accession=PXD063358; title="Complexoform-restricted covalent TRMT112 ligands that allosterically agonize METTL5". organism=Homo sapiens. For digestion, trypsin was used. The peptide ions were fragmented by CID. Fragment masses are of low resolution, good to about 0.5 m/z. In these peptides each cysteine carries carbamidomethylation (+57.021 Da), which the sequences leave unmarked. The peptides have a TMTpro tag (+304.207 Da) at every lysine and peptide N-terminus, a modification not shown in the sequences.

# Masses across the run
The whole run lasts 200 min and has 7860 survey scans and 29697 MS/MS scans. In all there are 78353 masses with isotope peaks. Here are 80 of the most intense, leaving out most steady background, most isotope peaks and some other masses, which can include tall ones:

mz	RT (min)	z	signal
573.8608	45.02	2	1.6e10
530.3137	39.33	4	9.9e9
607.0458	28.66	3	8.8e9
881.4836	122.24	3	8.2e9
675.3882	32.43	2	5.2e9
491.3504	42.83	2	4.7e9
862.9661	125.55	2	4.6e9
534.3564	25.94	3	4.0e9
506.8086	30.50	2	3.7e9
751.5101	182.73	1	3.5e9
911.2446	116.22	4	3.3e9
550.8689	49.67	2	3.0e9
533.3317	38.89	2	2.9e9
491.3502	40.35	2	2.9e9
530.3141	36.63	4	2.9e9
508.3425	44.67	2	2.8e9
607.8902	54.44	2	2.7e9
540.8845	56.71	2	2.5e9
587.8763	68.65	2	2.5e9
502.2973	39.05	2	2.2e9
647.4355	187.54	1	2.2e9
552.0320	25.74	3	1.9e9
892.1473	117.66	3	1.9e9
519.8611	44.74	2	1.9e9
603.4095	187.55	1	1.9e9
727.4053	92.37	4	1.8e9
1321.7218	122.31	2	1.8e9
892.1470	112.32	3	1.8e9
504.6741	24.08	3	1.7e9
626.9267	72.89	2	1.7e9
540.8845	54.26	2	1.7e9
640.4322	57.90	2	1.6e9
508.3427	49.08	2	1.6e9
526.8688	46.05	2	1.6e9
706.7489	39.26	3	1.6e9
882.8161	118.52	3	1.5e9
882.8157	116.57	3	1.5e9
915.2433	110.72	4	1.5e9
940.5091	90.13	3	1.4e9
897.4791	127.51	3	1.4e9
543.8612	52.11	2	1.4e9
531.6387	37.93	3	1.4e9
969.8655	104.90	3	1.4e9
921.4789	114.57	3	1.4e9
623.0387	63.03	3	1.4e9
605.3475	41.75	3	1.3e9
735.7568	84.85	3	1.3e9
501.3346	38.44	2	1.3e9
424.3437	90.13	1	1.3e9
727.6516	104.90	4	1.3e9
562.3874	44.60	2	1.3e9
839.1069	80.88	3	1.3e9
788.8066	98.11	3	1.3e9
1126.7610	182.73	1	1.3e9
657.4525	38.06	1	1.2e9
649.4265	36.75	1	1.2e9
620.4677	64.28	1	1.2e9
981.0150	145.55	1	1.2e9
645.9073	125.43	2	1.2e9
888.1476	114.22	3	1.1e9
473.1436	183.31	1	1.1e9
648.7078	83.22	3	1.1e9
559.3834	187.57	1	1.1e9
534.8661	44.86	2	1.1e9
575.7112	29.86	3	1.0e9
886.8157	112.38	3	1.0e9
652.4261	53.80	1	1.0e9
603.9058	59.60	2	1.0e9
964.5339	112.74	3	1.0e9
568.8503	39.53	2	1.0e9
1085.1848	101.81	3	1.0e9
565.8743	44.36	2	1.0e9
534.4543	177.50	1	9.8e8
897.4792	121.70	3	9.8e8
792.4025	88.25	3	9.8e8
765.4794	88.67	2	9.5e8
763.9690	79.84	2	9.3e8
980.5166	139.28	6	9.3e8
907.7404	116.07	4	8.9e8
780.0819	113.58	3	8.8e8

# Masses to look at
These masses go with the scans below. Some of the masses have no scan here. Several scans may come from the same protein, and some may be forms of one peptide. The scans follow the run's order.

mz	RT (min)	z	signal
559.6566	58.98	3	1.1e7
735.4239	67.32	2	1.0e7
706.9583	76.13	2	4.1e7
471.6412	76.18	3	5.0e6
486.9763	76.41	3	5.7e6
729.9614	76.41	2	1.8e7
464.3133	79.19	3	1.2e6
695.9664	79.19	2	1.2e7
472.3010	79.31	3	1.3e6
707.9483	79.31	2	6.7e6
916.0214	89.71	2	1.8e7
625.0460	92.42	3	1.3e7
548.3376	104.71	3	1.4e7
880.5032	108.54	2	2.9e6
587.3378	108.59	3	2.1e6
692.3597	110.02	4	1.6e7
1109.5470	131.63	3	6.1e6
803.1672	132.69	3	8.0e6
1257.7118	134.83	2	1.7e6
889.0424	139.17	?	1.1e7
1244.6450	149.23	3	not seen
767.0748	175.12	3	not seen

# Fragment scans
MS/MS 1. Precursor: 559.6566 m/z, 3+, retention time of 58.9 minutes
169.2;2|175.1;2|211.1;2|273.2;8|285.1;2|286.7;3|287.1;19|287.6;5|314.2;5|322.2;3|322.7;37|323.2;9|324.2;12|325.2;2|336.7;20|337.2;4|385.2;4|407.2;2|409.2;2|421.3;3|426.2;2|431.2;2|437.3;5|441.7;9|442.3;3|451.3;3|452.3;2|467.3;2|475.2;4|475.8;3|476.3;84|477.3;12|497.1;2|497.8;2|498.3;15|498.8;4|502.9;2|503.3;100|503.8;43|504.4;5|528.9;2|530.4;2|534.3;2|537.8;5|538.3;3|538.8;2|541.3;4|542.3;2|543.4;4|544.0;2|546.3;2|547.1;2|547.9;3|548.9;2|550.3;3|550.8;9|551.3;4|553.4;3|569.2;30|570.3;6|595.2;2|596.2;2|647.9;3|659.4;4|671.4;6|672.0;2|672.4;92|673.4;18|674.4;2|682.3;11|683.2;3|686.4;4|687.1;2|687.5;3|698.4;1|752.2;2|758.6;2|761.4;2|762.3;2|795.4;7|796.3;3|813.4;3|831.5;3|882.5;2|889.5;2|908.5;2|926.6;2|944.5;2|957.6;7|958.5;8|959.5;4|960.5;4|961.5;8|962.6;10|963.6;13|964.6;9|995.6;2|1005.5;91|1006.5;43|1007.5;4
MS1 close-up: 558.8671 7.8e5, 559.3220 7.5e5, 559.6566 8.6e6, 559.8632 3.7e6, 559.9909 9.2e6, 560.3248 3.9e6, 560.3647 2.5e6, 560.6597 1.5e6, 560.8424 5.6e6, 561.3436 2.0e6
Annotated peaks:
287.1 b3^2
336.7 b4^2
441.7 b6^2
476.3 b2
477.3 b2 M+1
498.3 b7^2
503.3 y8^2
551.3 y4-H2O
569.2 y4
570.3 y4 M+1
672.4 b4
673.4 b4 M+1
682.3 y5
683.2 y5 M+1
795.4 y6
796.3 y6 M+1
882.5 b6
908.5 y7
995.6 b7
1005.5 y8
1006.5 y8 M+1
Top candidate: GNPVPILIPCHR, probability 99%

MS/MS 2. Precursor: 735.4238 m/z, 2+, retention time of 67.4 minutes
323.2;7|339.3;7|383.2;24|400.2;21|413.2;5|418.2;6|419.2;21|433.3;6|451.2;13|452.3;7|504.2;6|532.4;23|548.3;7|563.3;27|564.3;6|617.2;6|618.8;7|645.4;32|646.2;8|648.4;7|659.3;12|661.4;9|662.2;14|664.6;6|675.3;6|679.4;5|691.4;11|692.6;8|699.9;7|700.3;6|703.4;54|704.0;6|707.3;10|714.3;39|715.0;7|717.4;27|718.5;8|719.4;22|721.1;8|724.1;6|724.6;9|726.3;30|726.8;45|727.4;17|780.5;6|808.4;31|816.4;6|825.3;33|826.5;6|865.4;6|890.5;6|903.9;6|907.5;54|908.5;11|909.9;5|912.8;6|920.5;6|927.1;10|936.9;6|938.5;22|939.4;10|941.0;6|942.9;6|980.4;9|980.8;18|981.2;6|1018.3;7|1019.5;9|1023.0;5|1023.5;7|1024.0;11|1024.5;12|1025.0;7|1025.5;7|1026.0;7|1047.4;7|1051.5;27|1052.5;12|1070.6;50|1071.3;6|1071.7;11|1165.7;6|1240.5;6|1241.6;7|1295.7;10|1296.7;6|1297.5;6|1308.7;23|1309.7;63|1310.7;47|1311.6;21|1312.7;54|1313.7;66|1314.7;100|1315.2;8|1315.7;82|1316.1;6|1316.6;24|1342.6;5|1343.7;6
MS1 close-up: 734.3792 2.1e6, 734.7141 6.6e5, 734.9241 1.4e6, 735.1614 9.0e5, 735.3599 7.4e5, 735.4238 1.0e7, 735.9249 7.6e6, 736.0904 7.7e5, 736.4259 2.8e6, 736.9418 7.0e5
Annotated peaks:
383.2 y3-NH3
400.2 y3
413.2 y6^2
419.2 b1
532.4 b2
563.3 y4
564.3 y4 M+1
645.4 b3
646.2 b3 M+1
662.2 y5
726.8 parent-H2O^2
780.5 a4
808.4 b4
825.3 y6
826.5 y6 M+1
890.5 b5-NH3
907.5 b5
908.5 b5 M+1
938.5 y7
939.4 y7 M+1
1051.5 y8
1070.6 b6
1295.7 b8
1296.7 b8 M+1
Top candidate: NLLYVYPQR, probability 99%

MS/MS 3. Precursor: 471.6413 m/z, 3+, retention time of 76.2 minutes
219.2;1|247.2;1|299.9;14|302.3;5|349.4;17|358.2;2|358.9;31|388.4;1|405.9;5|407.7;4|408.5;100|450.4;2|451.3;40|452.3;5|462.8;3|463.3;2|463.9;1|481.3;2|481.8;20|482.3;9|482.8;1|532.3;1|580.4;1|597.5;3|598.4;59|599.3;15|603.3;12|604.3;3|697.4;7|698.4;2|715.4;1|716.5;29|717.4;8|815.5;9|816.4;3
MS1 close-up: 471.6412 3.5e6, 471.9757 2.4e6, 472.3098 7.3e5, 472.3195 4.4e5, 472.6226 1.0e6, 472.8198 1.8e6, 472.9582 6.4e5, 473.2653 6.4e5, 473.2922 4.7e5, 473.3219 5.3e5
Annotated peaks:
299.9 y2^2
302.3 b3^2
349.4 y3^2
358.9 b4^2
405.9 y4^2
408.5 b5^2
451.3 y1
452.3 y1 M+1
481.8 b6^2
532.3 b2
598.4 y2
599.3 y2 M+1
603.3 b3
604.3 b3 M+1
697.4 y3
716.5 b4
717.4 b4 M+1
815.5 b5
816.4 b5 M+1
Top candidate: QVAIVFK, probability 99%

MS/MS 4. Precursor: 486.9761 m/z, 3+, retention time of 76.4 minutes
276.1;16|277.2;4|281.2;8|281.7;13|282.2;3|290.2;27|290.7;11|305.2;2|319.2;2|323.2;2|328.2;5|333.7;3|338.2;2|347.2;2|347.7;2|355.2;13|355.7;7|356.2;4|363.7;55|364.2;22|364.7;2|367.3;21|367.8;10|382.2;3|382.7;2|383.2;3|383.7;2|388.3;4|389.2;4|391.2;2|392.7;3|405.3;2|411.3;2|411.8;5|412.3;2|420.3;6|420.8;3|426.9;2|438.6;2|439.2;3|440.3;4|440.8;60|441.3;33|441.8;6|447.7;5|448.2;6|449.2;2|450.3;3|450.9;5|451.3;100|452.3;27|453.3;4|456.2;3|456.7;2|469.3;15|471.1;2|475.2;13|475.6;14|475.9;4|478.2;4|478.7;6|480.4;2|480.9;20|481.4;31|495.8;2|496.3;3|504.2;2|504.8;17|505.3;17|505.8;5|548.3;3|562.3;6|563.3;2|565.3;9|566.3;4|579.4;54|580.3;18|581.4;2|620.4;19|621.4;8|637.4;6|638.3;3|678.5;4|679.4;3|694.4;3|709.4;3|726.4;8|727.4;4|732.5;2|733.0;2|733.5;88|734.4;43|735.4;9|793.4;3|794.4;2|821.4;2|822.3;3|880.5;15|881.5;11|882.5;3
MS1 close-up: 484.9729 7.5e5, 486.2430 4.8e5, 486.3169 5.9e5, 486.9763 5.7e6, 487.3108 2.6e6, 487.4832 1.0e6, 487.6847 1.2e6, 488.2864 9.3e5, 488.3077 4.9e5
Annotated peaks:
290.2 y2^2
363.7 y3^2
367.3 b4^2
440.8 b5^2
451.3 y1
452.3 y1 M+1
480.9 parent-H2O^3
505.3 b6^2
579.4 y2
580.3 y2 M+1
620.4 b3
621.4 b3 M+1
726.4 y3
727.4 y3 M+1
733.5 b4
734.4 b4 M+1
880.5 b5
881.5 b5 M+1
Top candidate: TTLLFQK, probability 90%

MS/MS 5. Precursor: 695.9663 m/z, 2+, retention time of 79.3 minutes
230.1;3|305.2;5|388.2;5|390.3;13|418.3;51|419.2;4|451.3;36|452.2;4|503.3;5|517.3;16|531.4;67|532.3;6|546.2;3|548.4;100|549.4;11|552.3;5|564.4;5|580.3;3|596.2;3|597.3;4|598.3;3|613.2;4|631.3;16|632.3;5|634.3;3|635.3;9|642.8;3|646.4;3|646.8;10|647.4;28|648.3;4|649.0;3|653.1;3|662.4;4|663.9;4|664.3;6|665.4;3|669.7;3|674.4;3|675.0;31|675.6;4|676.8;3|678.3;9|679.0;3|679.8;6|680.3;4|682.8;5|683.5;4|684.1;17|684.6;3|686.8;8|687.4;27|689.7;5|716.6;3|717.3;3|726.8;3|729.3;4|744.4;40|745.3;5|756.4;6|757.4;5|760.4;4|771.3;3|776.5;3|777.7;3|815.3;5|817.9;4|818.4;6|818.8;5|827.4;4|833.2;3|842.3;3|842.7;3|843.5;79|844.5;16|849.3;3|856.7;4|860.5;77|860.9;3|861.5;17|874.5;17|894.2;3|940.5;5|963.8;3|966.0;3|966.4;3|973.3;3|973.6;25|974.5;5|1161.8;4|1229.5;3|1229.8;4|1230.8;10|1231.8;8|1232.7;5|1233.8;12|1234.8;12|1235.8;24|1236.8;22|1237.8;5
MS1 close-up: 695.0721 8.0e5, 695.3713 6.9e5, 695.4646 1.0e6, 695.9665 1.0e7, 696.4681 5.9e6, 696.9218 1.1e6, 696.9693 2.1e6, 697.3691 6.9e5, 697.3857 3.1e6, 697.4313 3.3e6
Annotated peaks:
390.3 a1
418.3 b1
419.2 b1 M+1
451.3 y1
452.2 y1 M+1
517.3 b2
531.4 y2-NH3
532.3 y2-NH3 M+1
548.4 y2
549.4 y2 M+1
631.3 b3
632.3 b3 M+1
647.4 y3
648.3 y3 M+1
744.4 b4
745.3 b4 M+1
760.4 y4
843.5 b5
844.5 b5 M+1
874.5 y5
973.6 y6
974.5 y6 M+1
Top candidate: LVNIVPK, probability 99%

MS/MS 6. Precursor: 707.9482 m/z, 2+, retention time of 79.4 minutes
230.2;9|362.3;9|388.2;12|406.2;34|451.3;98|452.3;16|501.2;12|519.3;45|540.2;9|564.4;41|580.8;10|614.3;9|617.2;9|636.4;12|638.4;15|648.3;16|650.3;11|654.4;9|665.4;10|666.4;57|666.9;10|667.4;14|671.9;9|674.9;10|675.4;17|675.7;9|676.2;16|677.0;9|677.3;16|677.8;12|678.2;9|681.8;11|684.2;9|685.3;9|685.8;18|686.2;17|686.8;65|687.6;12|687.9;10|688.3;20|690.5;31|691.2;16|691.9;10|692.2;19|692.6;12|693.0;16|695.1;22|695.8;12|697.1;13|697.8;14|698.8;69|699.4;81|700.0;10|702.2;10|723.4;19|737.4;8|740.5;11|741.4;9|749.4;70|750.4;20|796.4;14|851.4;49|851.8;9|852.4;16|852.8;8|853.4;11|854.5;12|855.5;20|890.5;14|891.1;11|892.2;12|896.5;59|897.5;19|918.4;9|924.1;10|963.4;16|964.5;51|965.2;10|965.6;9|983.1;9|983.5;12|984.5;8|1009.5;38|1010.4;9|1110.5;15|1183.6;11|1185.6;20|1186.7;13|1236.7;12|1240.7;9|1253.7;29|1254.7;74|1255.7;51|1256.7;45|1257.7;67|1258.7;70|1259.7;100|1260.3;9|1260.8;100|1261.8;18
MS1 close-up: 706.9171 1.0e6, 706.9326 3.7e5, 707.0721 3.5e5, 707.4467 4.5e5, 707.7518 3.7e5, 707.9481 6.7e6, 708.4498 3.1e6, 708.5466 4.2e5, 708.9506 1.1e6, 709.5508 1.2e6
Annotated peaks:
406.2 b1
451.3 y1
452.3 y1 M+1
519.3 b2
564.4 y2
638.4 a3
648.3 b3-H2O
666.4 b3
675.4 y3-NH3
692.6 y3
698.8 parent-H2O^2
723.4 b4
749.4 y4
750.4 y4 M+1
851.4 b5
896.5 y5
897.5 y5 M+1
964.5 b6
1009.5 y6
1010.4 y6 M+1
Top candidate: TLFGQLK, probability 99%

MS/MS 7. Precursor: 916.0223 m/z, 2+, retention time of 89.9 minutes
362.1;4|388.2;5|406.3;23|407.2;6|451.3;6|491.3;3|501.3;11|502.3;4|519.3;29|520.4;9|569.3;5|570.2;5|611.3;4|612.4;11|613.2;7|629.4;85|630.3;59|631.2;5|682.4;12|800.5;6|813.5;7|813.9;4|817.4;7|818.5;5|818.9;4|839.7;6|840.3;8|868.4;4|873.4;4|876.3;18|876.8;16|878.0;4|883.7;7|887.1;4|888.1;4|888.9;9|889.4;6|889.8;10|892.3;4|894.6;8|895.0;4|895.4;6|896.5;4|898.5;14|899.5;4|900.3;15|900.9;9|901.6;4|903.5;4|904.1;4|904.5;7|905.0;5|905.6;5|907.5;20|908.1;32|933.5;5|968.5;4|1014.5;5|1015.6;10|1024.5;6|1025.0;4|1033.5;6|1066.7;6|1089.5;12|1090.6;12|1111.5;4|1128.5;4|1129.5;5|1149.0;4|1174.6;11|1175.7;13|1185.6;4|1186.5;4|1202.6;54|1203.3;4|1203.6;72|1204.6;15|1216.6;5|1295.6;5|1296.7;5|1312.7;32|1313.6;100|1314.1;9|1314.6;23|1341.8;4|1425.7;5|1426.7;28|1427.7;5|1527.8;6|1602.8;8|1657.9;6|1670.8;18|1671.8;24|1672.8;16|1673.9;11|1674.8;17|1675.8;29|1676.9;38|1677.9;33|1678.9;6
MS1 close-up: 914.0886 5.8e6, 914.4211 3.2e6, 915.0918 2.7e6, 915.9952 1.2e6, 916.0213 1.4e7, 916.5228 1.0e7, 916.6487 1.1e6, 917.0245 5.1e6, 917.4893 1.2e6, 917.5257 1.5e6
Annotated peaks:
406.3 b1
407.2 b1 M+1
491.3 a2
501.3 b2-H2O
519.3 b2
520.4 b2 M+1
611.3 y5-H2O
612.4 y5-NH3
629.4 y5
800.5 b5-NH3
817.4 b5
904.5 b6
1015.6 b7-NH3
1089.5 b8
1111.5 y10-NH3
1174.6 a9
1185.6 b9-NH3
1202.6 b9
1295.6 y12-NH3
1296.7 y12-NH3 M+1
1312.7 y12
1425.7 y13
Top candidate: TLPSNSQGIPPFLR, probability 99%

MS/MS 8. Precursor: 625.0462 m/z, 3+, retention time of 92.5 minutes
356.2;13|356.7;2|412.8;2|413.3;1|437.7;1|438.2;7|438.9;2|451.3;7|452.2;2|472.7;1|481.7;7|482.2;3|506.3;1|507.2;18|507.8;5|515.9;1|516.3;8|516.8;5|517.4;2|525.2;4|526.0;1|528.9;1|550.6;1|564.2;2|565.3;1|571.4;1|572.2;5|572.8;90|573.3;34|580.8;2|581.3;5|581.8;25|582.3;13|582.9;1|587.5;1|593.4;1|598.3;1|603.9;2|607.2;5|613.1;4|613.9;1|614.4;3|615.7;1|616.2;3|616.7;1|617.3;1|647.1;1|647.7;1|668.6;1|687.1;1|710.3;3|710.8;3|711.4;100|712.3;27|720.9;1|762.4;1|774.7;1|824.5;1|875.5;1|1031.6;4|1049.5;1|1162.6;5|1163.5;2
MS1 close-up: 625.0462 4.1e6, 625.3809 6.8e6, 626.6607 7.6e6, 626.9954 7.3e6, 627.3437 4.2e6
Annotated peaks:
356.2 y3^2
412.8 y4^2
438.2 b6^2
451.3 y1
452.2 y1 M+1
481.7 b7^2
516.3 b8-H2O^2
525.2 b8^2
572.8 b9-H2O^2
581.8 b9^2
614.4 y2
711.4 y3
712.3 y3 M+1
1031.6 b8-H2O
1162.6 b9
1163.5 b9 M+1
Top candidate: TSGIVLSSLPYK, probability 99%

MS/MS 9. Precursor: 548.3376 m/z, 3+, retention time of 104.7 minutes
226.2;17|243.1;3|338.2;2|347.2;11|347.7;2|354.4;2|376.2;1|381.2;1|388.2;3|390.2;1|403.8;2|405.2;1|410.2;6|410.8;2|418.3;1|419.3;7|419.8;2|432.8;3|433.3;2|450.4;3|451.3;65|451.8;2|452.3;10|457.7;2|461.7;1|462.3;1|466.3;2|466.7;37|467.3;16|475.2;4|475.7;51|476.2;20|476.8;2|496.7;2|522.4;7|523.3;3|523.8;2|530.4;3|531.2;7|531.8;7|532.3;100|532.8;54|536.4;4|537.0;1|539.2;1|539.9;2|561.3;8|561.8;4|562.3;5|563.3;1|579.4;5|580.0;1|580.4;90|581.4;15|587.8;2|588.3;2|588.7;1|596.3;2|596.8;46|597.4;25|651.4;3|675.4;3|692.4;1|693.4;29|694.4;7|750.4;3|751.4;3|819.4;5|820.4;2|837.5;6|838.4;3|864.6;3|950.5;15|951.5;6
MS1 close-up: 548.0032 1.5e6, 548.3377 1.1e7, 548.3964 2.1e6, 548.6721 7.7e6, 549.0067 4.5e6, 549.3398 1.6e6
Annotated peaks:
226.2 y1^2
347.2 y3^2
410.2 b5-H2O^2
419.3 b5^2
433.3 y1-H2O
451.3 y1
466.7 b6-H2O^2
475.7 b6^2
532.3 b7^2
580.4 y2
581.4 y2 M+1
596.8 b8^2
675.4 y3-H2O
693.4 y3
694.4 y3 M+1
750.4 b4
819.4 b5-H2O
820.4 b5-H2O M+1
837.5 b5
838.4 b5 M+1
950.5 b6
951.5 b6 M+1
Top candidate: LAFNSLLEK, probability 50%; else LYQQIIEK, probability 40%
More than one peptide fits the precursor and some of the fragments.

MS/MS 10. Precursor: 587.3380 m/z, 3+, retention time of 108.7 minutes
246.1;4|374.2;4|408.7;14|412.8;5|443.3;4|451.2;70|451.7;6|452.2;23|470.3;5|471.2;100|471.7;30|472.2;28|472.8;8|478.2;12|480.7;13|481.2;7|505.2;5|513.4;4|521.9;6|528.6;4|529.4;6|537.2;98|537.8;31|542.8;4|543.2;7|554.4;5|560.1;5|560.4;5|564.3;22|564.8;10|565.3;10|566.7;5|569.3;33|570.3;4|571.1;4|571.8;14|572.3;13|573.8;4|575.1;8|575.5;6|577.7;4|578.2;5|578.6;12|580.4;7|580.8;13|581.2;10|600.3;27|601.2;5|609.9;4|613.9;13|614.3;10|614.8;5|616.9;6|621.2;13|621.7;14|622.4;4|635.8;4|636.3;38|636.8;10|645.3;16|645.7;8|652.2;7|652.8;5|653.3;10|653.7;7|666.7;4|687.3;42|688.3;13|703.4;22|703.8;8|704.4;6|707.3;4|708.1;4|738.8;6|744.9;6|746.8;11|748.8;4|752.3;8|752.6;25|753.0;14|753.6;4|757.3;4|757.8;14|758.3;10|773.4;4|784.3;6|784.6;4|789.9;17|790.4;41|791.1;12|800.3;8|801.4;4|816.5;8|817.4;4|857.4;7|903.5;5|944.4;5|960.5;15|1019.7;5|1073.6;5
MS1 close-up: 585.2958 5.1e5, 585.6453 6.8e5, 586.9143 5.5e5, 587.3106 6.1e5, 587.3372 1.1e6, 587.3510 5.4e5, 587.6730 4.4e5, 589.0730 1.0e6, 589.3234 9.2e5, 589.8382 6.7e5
Annotated peaks:
246.1 y2
374.2 y4
471.2 y5
537.2 b7^2
580.8 b8^2
600.3 y6
601.2 y6 M+1
636.3 b9-H2O^2
645.3 b9^2
687.3 y7
688.3 y7 M+1
703.4 b3
757.8 b12^2
800.3 y8
801.4 y8 M+1
816.5 b4
817.4 b4 M+1
857.4 y9
903.5 b5
944.4 y10
960.5 b6
1073.6 b7
Top candidate: VLWLSGLSEPGAAR, probability 99%

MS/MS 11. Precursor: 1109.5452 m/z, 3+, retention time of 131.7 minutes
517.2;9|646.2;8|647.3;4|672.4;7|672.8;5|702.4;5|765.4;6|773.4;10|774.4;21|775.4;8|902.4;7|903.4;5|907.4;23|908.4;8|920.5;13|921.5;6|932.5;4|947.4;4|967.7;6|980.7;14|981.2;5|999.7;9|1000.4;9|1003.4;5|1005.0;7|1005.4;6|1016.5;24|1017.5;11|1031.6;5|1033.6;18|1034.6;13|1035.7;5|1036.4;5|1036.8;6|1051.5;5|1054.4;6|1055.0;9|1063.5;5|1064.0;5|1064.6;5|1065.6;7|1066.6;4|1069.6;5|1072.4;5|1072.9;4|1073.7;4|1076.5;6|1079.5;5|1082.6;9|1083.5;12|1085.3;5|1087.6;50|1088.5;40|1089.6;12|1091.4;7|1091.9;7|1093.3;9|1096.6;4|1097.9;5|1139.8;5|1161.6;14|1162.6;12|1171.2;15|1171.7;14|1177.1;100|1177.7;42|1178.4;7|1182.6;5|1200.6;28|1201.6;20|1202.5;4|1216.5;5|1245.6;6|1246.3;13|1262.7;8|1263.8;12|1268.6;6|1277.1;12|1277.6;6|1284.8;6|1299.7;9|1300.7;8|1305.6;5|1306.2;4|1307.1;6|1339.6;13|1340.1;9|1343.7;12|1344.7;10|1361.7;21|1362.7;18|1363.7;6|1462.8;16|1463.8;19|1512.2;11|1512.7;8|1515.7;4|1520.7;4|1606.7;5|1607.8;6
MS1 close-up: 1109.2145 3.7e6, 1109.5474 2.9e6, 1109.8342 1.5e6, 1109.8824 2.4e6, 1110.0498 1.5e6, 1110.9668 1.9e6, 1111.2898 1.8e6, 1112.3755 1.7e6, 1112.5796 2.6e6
Annotated peaks:
517.2 y4
646.2 y5
702.4 b3
773.4 b4
774.4 y7
775.4 y7 M+1
920.5 b5
921.5 b5 M+1
932.5 y18^2
1016.5 y9
1017.5 y9 M+1
1033.6 b6
1034.6 b6 M+1
1055.0 b17-H2O^2
1069.6 y10-H2O
1083.5 y21^2
1087.6 y10
1088.5 y10 M+1
1182.6 y11-H2O
1200.6 y11
1201.6 y11 M+1
1277.1 b21^2
1299.7 y12
1300.7 y12 M+1
1462.8 b25^2
1463.8 b10
1512.2 b26^2
1515.7 y14
1520.7 b11
1607.8 b12
Top candidate: SYFAFLQ[Deamidated]TVTGSGM[Oxidation]SEVIANQGAENVER, probability 55%; else SYFAFLQTVTGSGM[Oxidation]SEVIANQGAENVER with an M+1 precursor, probability 5%

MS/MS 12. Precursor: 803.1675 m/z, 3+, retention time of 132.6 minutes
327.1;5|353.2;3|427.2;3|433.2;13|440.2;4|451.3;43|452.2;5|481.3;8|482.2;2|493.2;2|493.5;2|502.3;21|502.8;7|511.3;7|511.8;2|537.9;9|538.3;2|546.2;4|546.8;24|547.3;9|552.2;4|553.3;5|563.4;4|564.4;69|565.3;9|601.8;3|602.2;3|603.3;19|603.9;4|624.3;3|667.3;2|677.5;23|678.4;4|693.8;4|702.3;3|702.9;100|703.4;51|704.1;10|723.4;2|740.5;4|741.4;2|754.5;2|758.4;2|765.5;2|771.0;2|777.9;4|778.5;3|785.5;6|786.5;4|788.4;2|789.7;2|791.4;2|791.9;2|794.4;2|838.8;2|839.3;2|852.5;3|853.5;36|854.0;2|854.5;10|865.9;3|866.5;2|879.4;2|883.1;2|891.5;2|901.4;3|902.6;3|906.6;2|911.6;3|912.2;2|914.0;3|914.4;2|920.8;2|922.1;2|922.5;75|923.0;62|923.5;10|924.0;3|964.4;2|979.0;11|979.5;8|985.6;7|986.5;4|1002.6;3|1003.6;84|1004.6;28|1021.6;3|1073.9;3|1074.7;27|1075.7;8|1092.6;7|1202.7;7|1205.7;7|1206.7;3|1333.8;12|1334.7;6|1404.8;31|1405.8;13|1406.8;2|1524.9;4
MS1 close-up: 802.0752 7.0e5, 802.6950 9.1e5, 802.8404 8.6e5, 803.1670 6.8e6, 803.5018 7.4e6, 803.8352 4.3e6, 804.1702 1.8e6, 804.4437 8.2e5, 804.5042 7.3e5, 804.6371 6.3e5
Annotated peaks:
433.2 b1
451.3 y1
452.2 y1 M+1
502.3 a2 or y6^2
537.9 y7^2 or b8-H2O^2
546.8 b8^2
564.4 y2
565.3 y2 M+1
601.8 y8^2
603.3 b9^2
677.5 y3
678.4 y3 M+1
702.9 b11^2
740.5 b4
741.4 b4 M+1
777.9 y12^2
853.5 b5
906.6 y5
922.5 b15^2
979.0 b16^2
985.6 y6-H2O
986.5 y6-H2O M+1
1003.6 y6
1021.6 b7
1074.7 y7
1092.6 b8
1202.7 y8
1205.7 b9
1206.7 b9 M+1
1333.8 b10
1334.7 b10 M+1
1404.8 b11
1405.8 b11 M+1
Top candidate: QPPLLPAALQAPTQILK, probability 99%

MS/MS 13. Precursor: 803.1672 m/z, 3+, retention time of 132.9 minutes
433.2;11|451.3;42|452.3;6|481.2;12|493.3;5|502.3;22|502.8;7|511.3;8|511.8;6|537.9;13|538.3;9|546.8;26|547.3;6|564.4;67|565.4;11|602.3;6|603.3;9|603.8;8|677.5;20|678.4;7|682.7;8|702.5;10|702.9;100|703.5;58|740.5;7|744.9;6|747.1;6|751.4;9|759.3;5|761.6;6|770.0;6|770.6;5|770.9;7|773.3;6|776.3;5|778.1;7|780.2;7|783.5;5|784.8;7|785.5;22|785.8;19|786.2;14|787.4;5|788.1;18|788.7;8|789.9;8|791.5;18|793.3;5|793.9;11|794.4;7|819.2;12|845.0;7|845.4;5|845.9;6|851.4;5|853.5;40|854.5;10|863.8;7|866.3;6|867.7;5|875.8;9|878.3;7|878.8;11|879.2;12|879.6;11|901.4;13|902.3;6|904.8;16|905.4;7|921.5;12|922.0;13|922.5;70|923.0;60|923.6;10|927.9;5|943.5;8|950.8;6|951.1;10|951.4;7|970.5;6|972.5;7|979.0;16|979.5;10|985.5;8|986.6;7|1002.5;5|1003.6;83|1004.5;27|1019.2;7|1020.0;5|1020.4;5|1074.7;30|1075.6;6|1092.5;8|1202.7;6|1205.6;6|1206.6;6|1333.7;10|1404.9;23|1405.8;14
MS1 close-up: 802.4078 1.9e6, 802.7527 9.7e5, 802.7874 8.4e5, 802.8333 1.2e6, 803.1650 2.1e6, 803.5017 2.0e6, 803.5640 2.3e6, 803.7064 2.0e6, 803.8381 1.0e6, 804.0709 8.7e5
Same precursor as scan 12 and at about the same time. The peaks in common include scan 12's b15^2, y1, y2, y3, y6, y7, y8 and y12^2.
Annotated peaks:
433.2 b1
451.3 y1
452.3 y1 M+1
502.3 a2 or y6^2
537.9 y7^2 or b8-H2O^2
546.8 b8^2
564.4 y2
565.4 y2 M+1
603.3 b9^2
677.5 y3
678.4 y3 M+1
702.9 b11^2
740.5 b4
751.4 b12^2
778.1 y12^2
853.5 b5
854.5 b5 M+1
922.5 b15^2
1003.6 y6
1004.5 y6 M+1
1074.7 y7
1075.6 y7 M+1
1202.7 y8
1333.7 b10
1404.9 b11
1405.8 b11 M+1
Top candidate: QPPLLPAALQAPTQILK, probability 99%

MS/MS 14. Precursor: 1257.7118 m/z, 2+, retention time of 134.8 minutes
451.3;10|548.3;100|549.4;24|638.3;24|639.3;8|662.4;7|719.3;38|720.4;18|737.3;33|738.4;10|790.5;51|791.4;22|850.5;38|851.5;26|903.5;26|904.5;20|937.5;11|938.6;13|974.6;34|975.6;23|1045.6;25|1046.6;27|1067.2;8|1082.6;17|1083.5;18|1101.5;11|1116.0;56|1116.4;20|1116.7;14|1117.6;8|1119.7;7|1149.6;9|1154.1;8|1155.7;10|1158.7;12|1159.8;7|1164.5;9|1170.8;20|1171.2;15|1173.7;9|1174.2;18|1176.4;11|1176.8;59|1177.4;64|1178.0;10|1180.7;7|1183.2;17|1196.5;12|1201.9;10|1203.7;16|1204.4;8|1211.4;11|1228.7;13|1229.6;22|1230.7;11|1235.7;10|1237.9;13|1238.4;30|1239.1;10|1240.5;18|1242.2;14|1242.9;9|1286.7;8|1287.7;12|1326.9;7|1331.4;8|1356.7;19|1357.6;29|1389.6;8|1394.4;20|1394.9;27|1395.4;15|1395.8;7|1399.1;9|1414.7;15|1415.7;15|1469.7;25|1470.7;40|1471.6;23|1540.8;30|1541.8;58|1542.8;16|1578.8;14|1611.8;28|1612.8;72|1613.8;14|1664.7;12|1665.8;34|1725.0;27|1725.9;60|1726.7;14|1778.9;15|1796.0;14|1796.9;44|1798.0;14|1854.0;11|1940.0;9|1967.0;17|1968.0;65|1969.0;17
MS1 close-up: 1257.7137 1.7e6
Annotated peaks:
451.3 y1
548.3 y2
549.4 y2 M+1
638.3 b3
639.3 b3 M+1
662.4 y3
719.3 y4 or b4-H2O
737.3 b4
738.4 b4 M+1
790.5 y5
791.4 y5 M+1
850.5 b5
851.5 b5 M+1
903.5 y6
937.5 b6
974.6 y7
975.6 y7 M+1
1045.6 y8
1082.6 b7-H2O
1158.7 y9
1159.8 y9 M+1
1228.7 b8
1286.7 y10
1356.7 b9
1414.7 y11
1415.7 y11 M+1
1469.7 b10
1540.8 b11
1611.8 b12
1725.0 b13
1778.9 b14-NH3
1796.0 b14
1967.0 b16
Top candidate: FGEVISYQQLAALAGNPK, probability 99%

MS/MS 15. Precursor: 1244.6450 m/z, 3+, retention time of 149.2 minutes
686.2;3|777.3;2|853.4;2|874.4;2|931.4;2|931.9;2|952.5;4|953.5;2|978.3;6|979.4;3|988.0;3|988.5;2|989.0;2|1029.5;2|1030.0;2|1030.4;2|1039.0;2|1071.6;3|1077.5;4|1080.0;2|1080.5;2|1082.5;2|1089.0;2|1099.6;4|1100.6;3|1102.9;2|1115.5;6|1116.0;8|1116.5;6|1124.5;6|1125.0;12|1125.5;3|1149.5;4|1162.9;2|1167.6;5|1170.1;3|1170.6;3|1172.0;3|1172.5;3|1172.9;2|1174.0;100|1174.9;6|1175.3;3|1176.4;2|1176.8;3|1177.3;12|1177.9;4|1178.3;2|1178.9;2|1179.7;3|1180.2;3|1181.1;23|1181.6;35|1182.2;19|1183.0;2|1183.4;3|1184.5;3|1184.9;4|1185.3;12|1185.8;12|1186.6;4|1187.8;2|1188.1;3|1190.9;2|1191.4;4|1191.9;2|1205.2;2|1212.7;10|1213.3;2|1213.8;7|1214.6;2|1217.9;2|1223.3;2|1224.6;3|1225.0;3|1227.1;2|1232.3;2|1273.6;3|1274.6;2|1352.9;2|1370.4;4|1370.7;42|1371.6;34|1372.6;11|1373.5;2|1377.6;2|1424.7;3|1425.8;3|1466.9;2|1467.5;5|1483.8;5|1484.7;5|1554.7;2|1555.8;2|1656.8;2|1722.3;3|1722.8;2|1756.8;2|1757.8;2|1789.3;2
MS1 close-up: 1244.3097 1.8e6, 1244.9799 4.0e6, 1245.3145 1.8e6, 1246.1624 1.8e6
Annotated peaks:
931.4 b13^2
952.5 b5
953.5 b5 M+1
978.3 y8
979.4 y8 M+1
1071.6 a6
1077.5 y9
1089.0 b16^2
1099.6 b6
1100.6 b6 M+1
1116.0 b17-NH3^2 or b17-H2O^2
1125.0 b17^2
1181.6 b18^2
1212.7 b7
1273.6 y11
1274.6 y11 M+1
1370.7 y12
1371.6 y12 M+1
1424.7 b9
1425.8 b9 M+1
1483.8 y13
1484.7 y13 M+1
1756.8 y16
1757.8 y16 M+1
Top candidate: LCFQVFLPDEHGNLTTALPPVVSNPIYDNR with an M+1 precursor, probability 95%

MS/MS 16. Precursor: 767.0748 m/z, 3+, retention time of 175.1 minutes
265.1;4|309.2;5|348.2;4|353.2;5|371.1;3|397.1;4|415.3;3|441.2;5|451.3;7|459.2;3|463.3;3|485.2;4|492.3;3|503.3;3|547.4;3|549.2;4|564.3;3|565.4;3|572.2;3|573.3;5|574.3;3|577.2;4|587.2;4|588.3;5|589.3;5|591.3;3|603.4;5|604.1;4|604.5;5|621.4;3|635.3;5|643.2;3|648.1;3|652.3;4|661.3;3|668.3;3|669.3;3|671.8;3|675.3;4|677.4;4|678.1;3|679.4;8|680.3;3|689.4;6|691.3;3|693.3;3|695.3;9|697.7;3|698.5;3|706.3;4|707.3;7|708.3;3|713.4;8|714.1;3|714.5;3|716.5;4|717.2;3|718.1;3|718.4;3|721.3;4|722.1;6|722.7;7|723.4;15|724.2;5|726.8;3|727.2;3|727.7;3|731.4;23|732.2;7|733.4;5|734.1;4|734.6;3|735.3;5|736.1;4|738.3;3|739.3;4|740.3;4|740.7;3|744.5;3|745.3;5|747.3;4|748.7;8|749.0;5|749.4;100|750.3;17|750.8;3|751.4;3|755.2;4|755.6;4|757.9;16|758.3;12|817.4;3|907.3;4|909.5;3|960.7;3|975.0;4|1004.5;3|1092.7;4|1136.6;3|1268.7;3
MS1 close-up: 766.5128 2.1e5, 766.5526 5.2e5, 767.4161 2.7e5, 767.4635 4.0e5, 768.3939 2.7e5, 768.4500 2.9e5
Annotated peaks: no assignments
Top candidate: unassigned

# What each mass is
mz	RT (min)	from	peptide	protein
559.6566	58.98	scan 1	GNPVPILIPCHR	MGMT
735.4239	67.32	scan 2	NLLYVYPQR	DOCK8
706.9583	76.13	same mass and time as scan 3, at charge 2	QVAIVFK	REL
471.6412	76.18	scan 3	QVAIVFK	REL
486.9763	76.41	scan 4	TTLLFQK	REL
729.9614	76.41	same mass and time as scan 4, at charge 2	TTLLFQK	REL
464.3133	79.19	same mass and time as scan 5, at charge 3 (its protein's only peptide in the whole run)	LVNIVPK	PPHLN1 (rests on one peptide)
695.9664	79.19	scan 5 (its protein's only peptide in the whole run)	LVNIVPK	PPHLN1 (rests on one peptide)
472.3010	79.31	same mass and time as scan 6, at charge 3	TLFGQLK	MTMR12
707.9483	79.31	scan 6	TLFGQLK	MTMR12
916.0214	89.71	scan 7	TLPSNSQGIPPFLR	REL
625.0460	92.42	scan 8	TSGIVLSSLPYK	DOCK8
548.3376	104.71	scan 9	LAFNSLLEK (only a guess)	-
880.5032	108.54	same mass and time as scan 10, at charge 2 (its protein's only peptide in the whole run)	VLWLSGLSEPGAAR	CIAO2A (rests on one peptide)
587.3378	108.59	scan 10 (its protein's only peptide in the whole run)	VLWLSGLSEPGAAR	CIAO2A (rests on one peptide)
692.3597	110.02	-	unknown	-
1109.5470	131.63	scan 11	SYFAFLQ[Deamidated]TVTGSGM[Oxidation]SEVIANQGAENVER (uncertain)	XPOT, if the peptide is right
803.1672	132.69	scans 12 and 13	QPPLLPAALQAPTQILK	LRWD1
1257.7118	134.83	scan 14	FGEVISYQQLAALAGNPK	MGMT
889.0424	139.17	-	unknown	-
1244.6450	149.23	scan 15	LCFQVFLPDEHGNLTTALPPVVSNPIYDNR with an M+1 precursor	REL
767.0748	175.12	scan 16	unknown	-

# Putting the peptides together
- Scans 1 and 14: 2 peptides of Methylated-DNA--protein-cysteine methyltransferase (MGMT, P16455). These scans cover residues 108-125 and 136-147 of its 207 residues.
- Scans 2 and 8: 2 peptides of Dedicator of cytokinesis protein 8 (DOCK8, Q8NF50). These scans cover residues 561-569 and 1272-1283 of its 2099 residues.
- Scans 3, 4, 7 and 15: 4 peptides of Proto-oncogene c-Rel (REL, Q04864). These scans cover residues 150-179, 239-245, 296-302 and 435-448 of its 619 residues.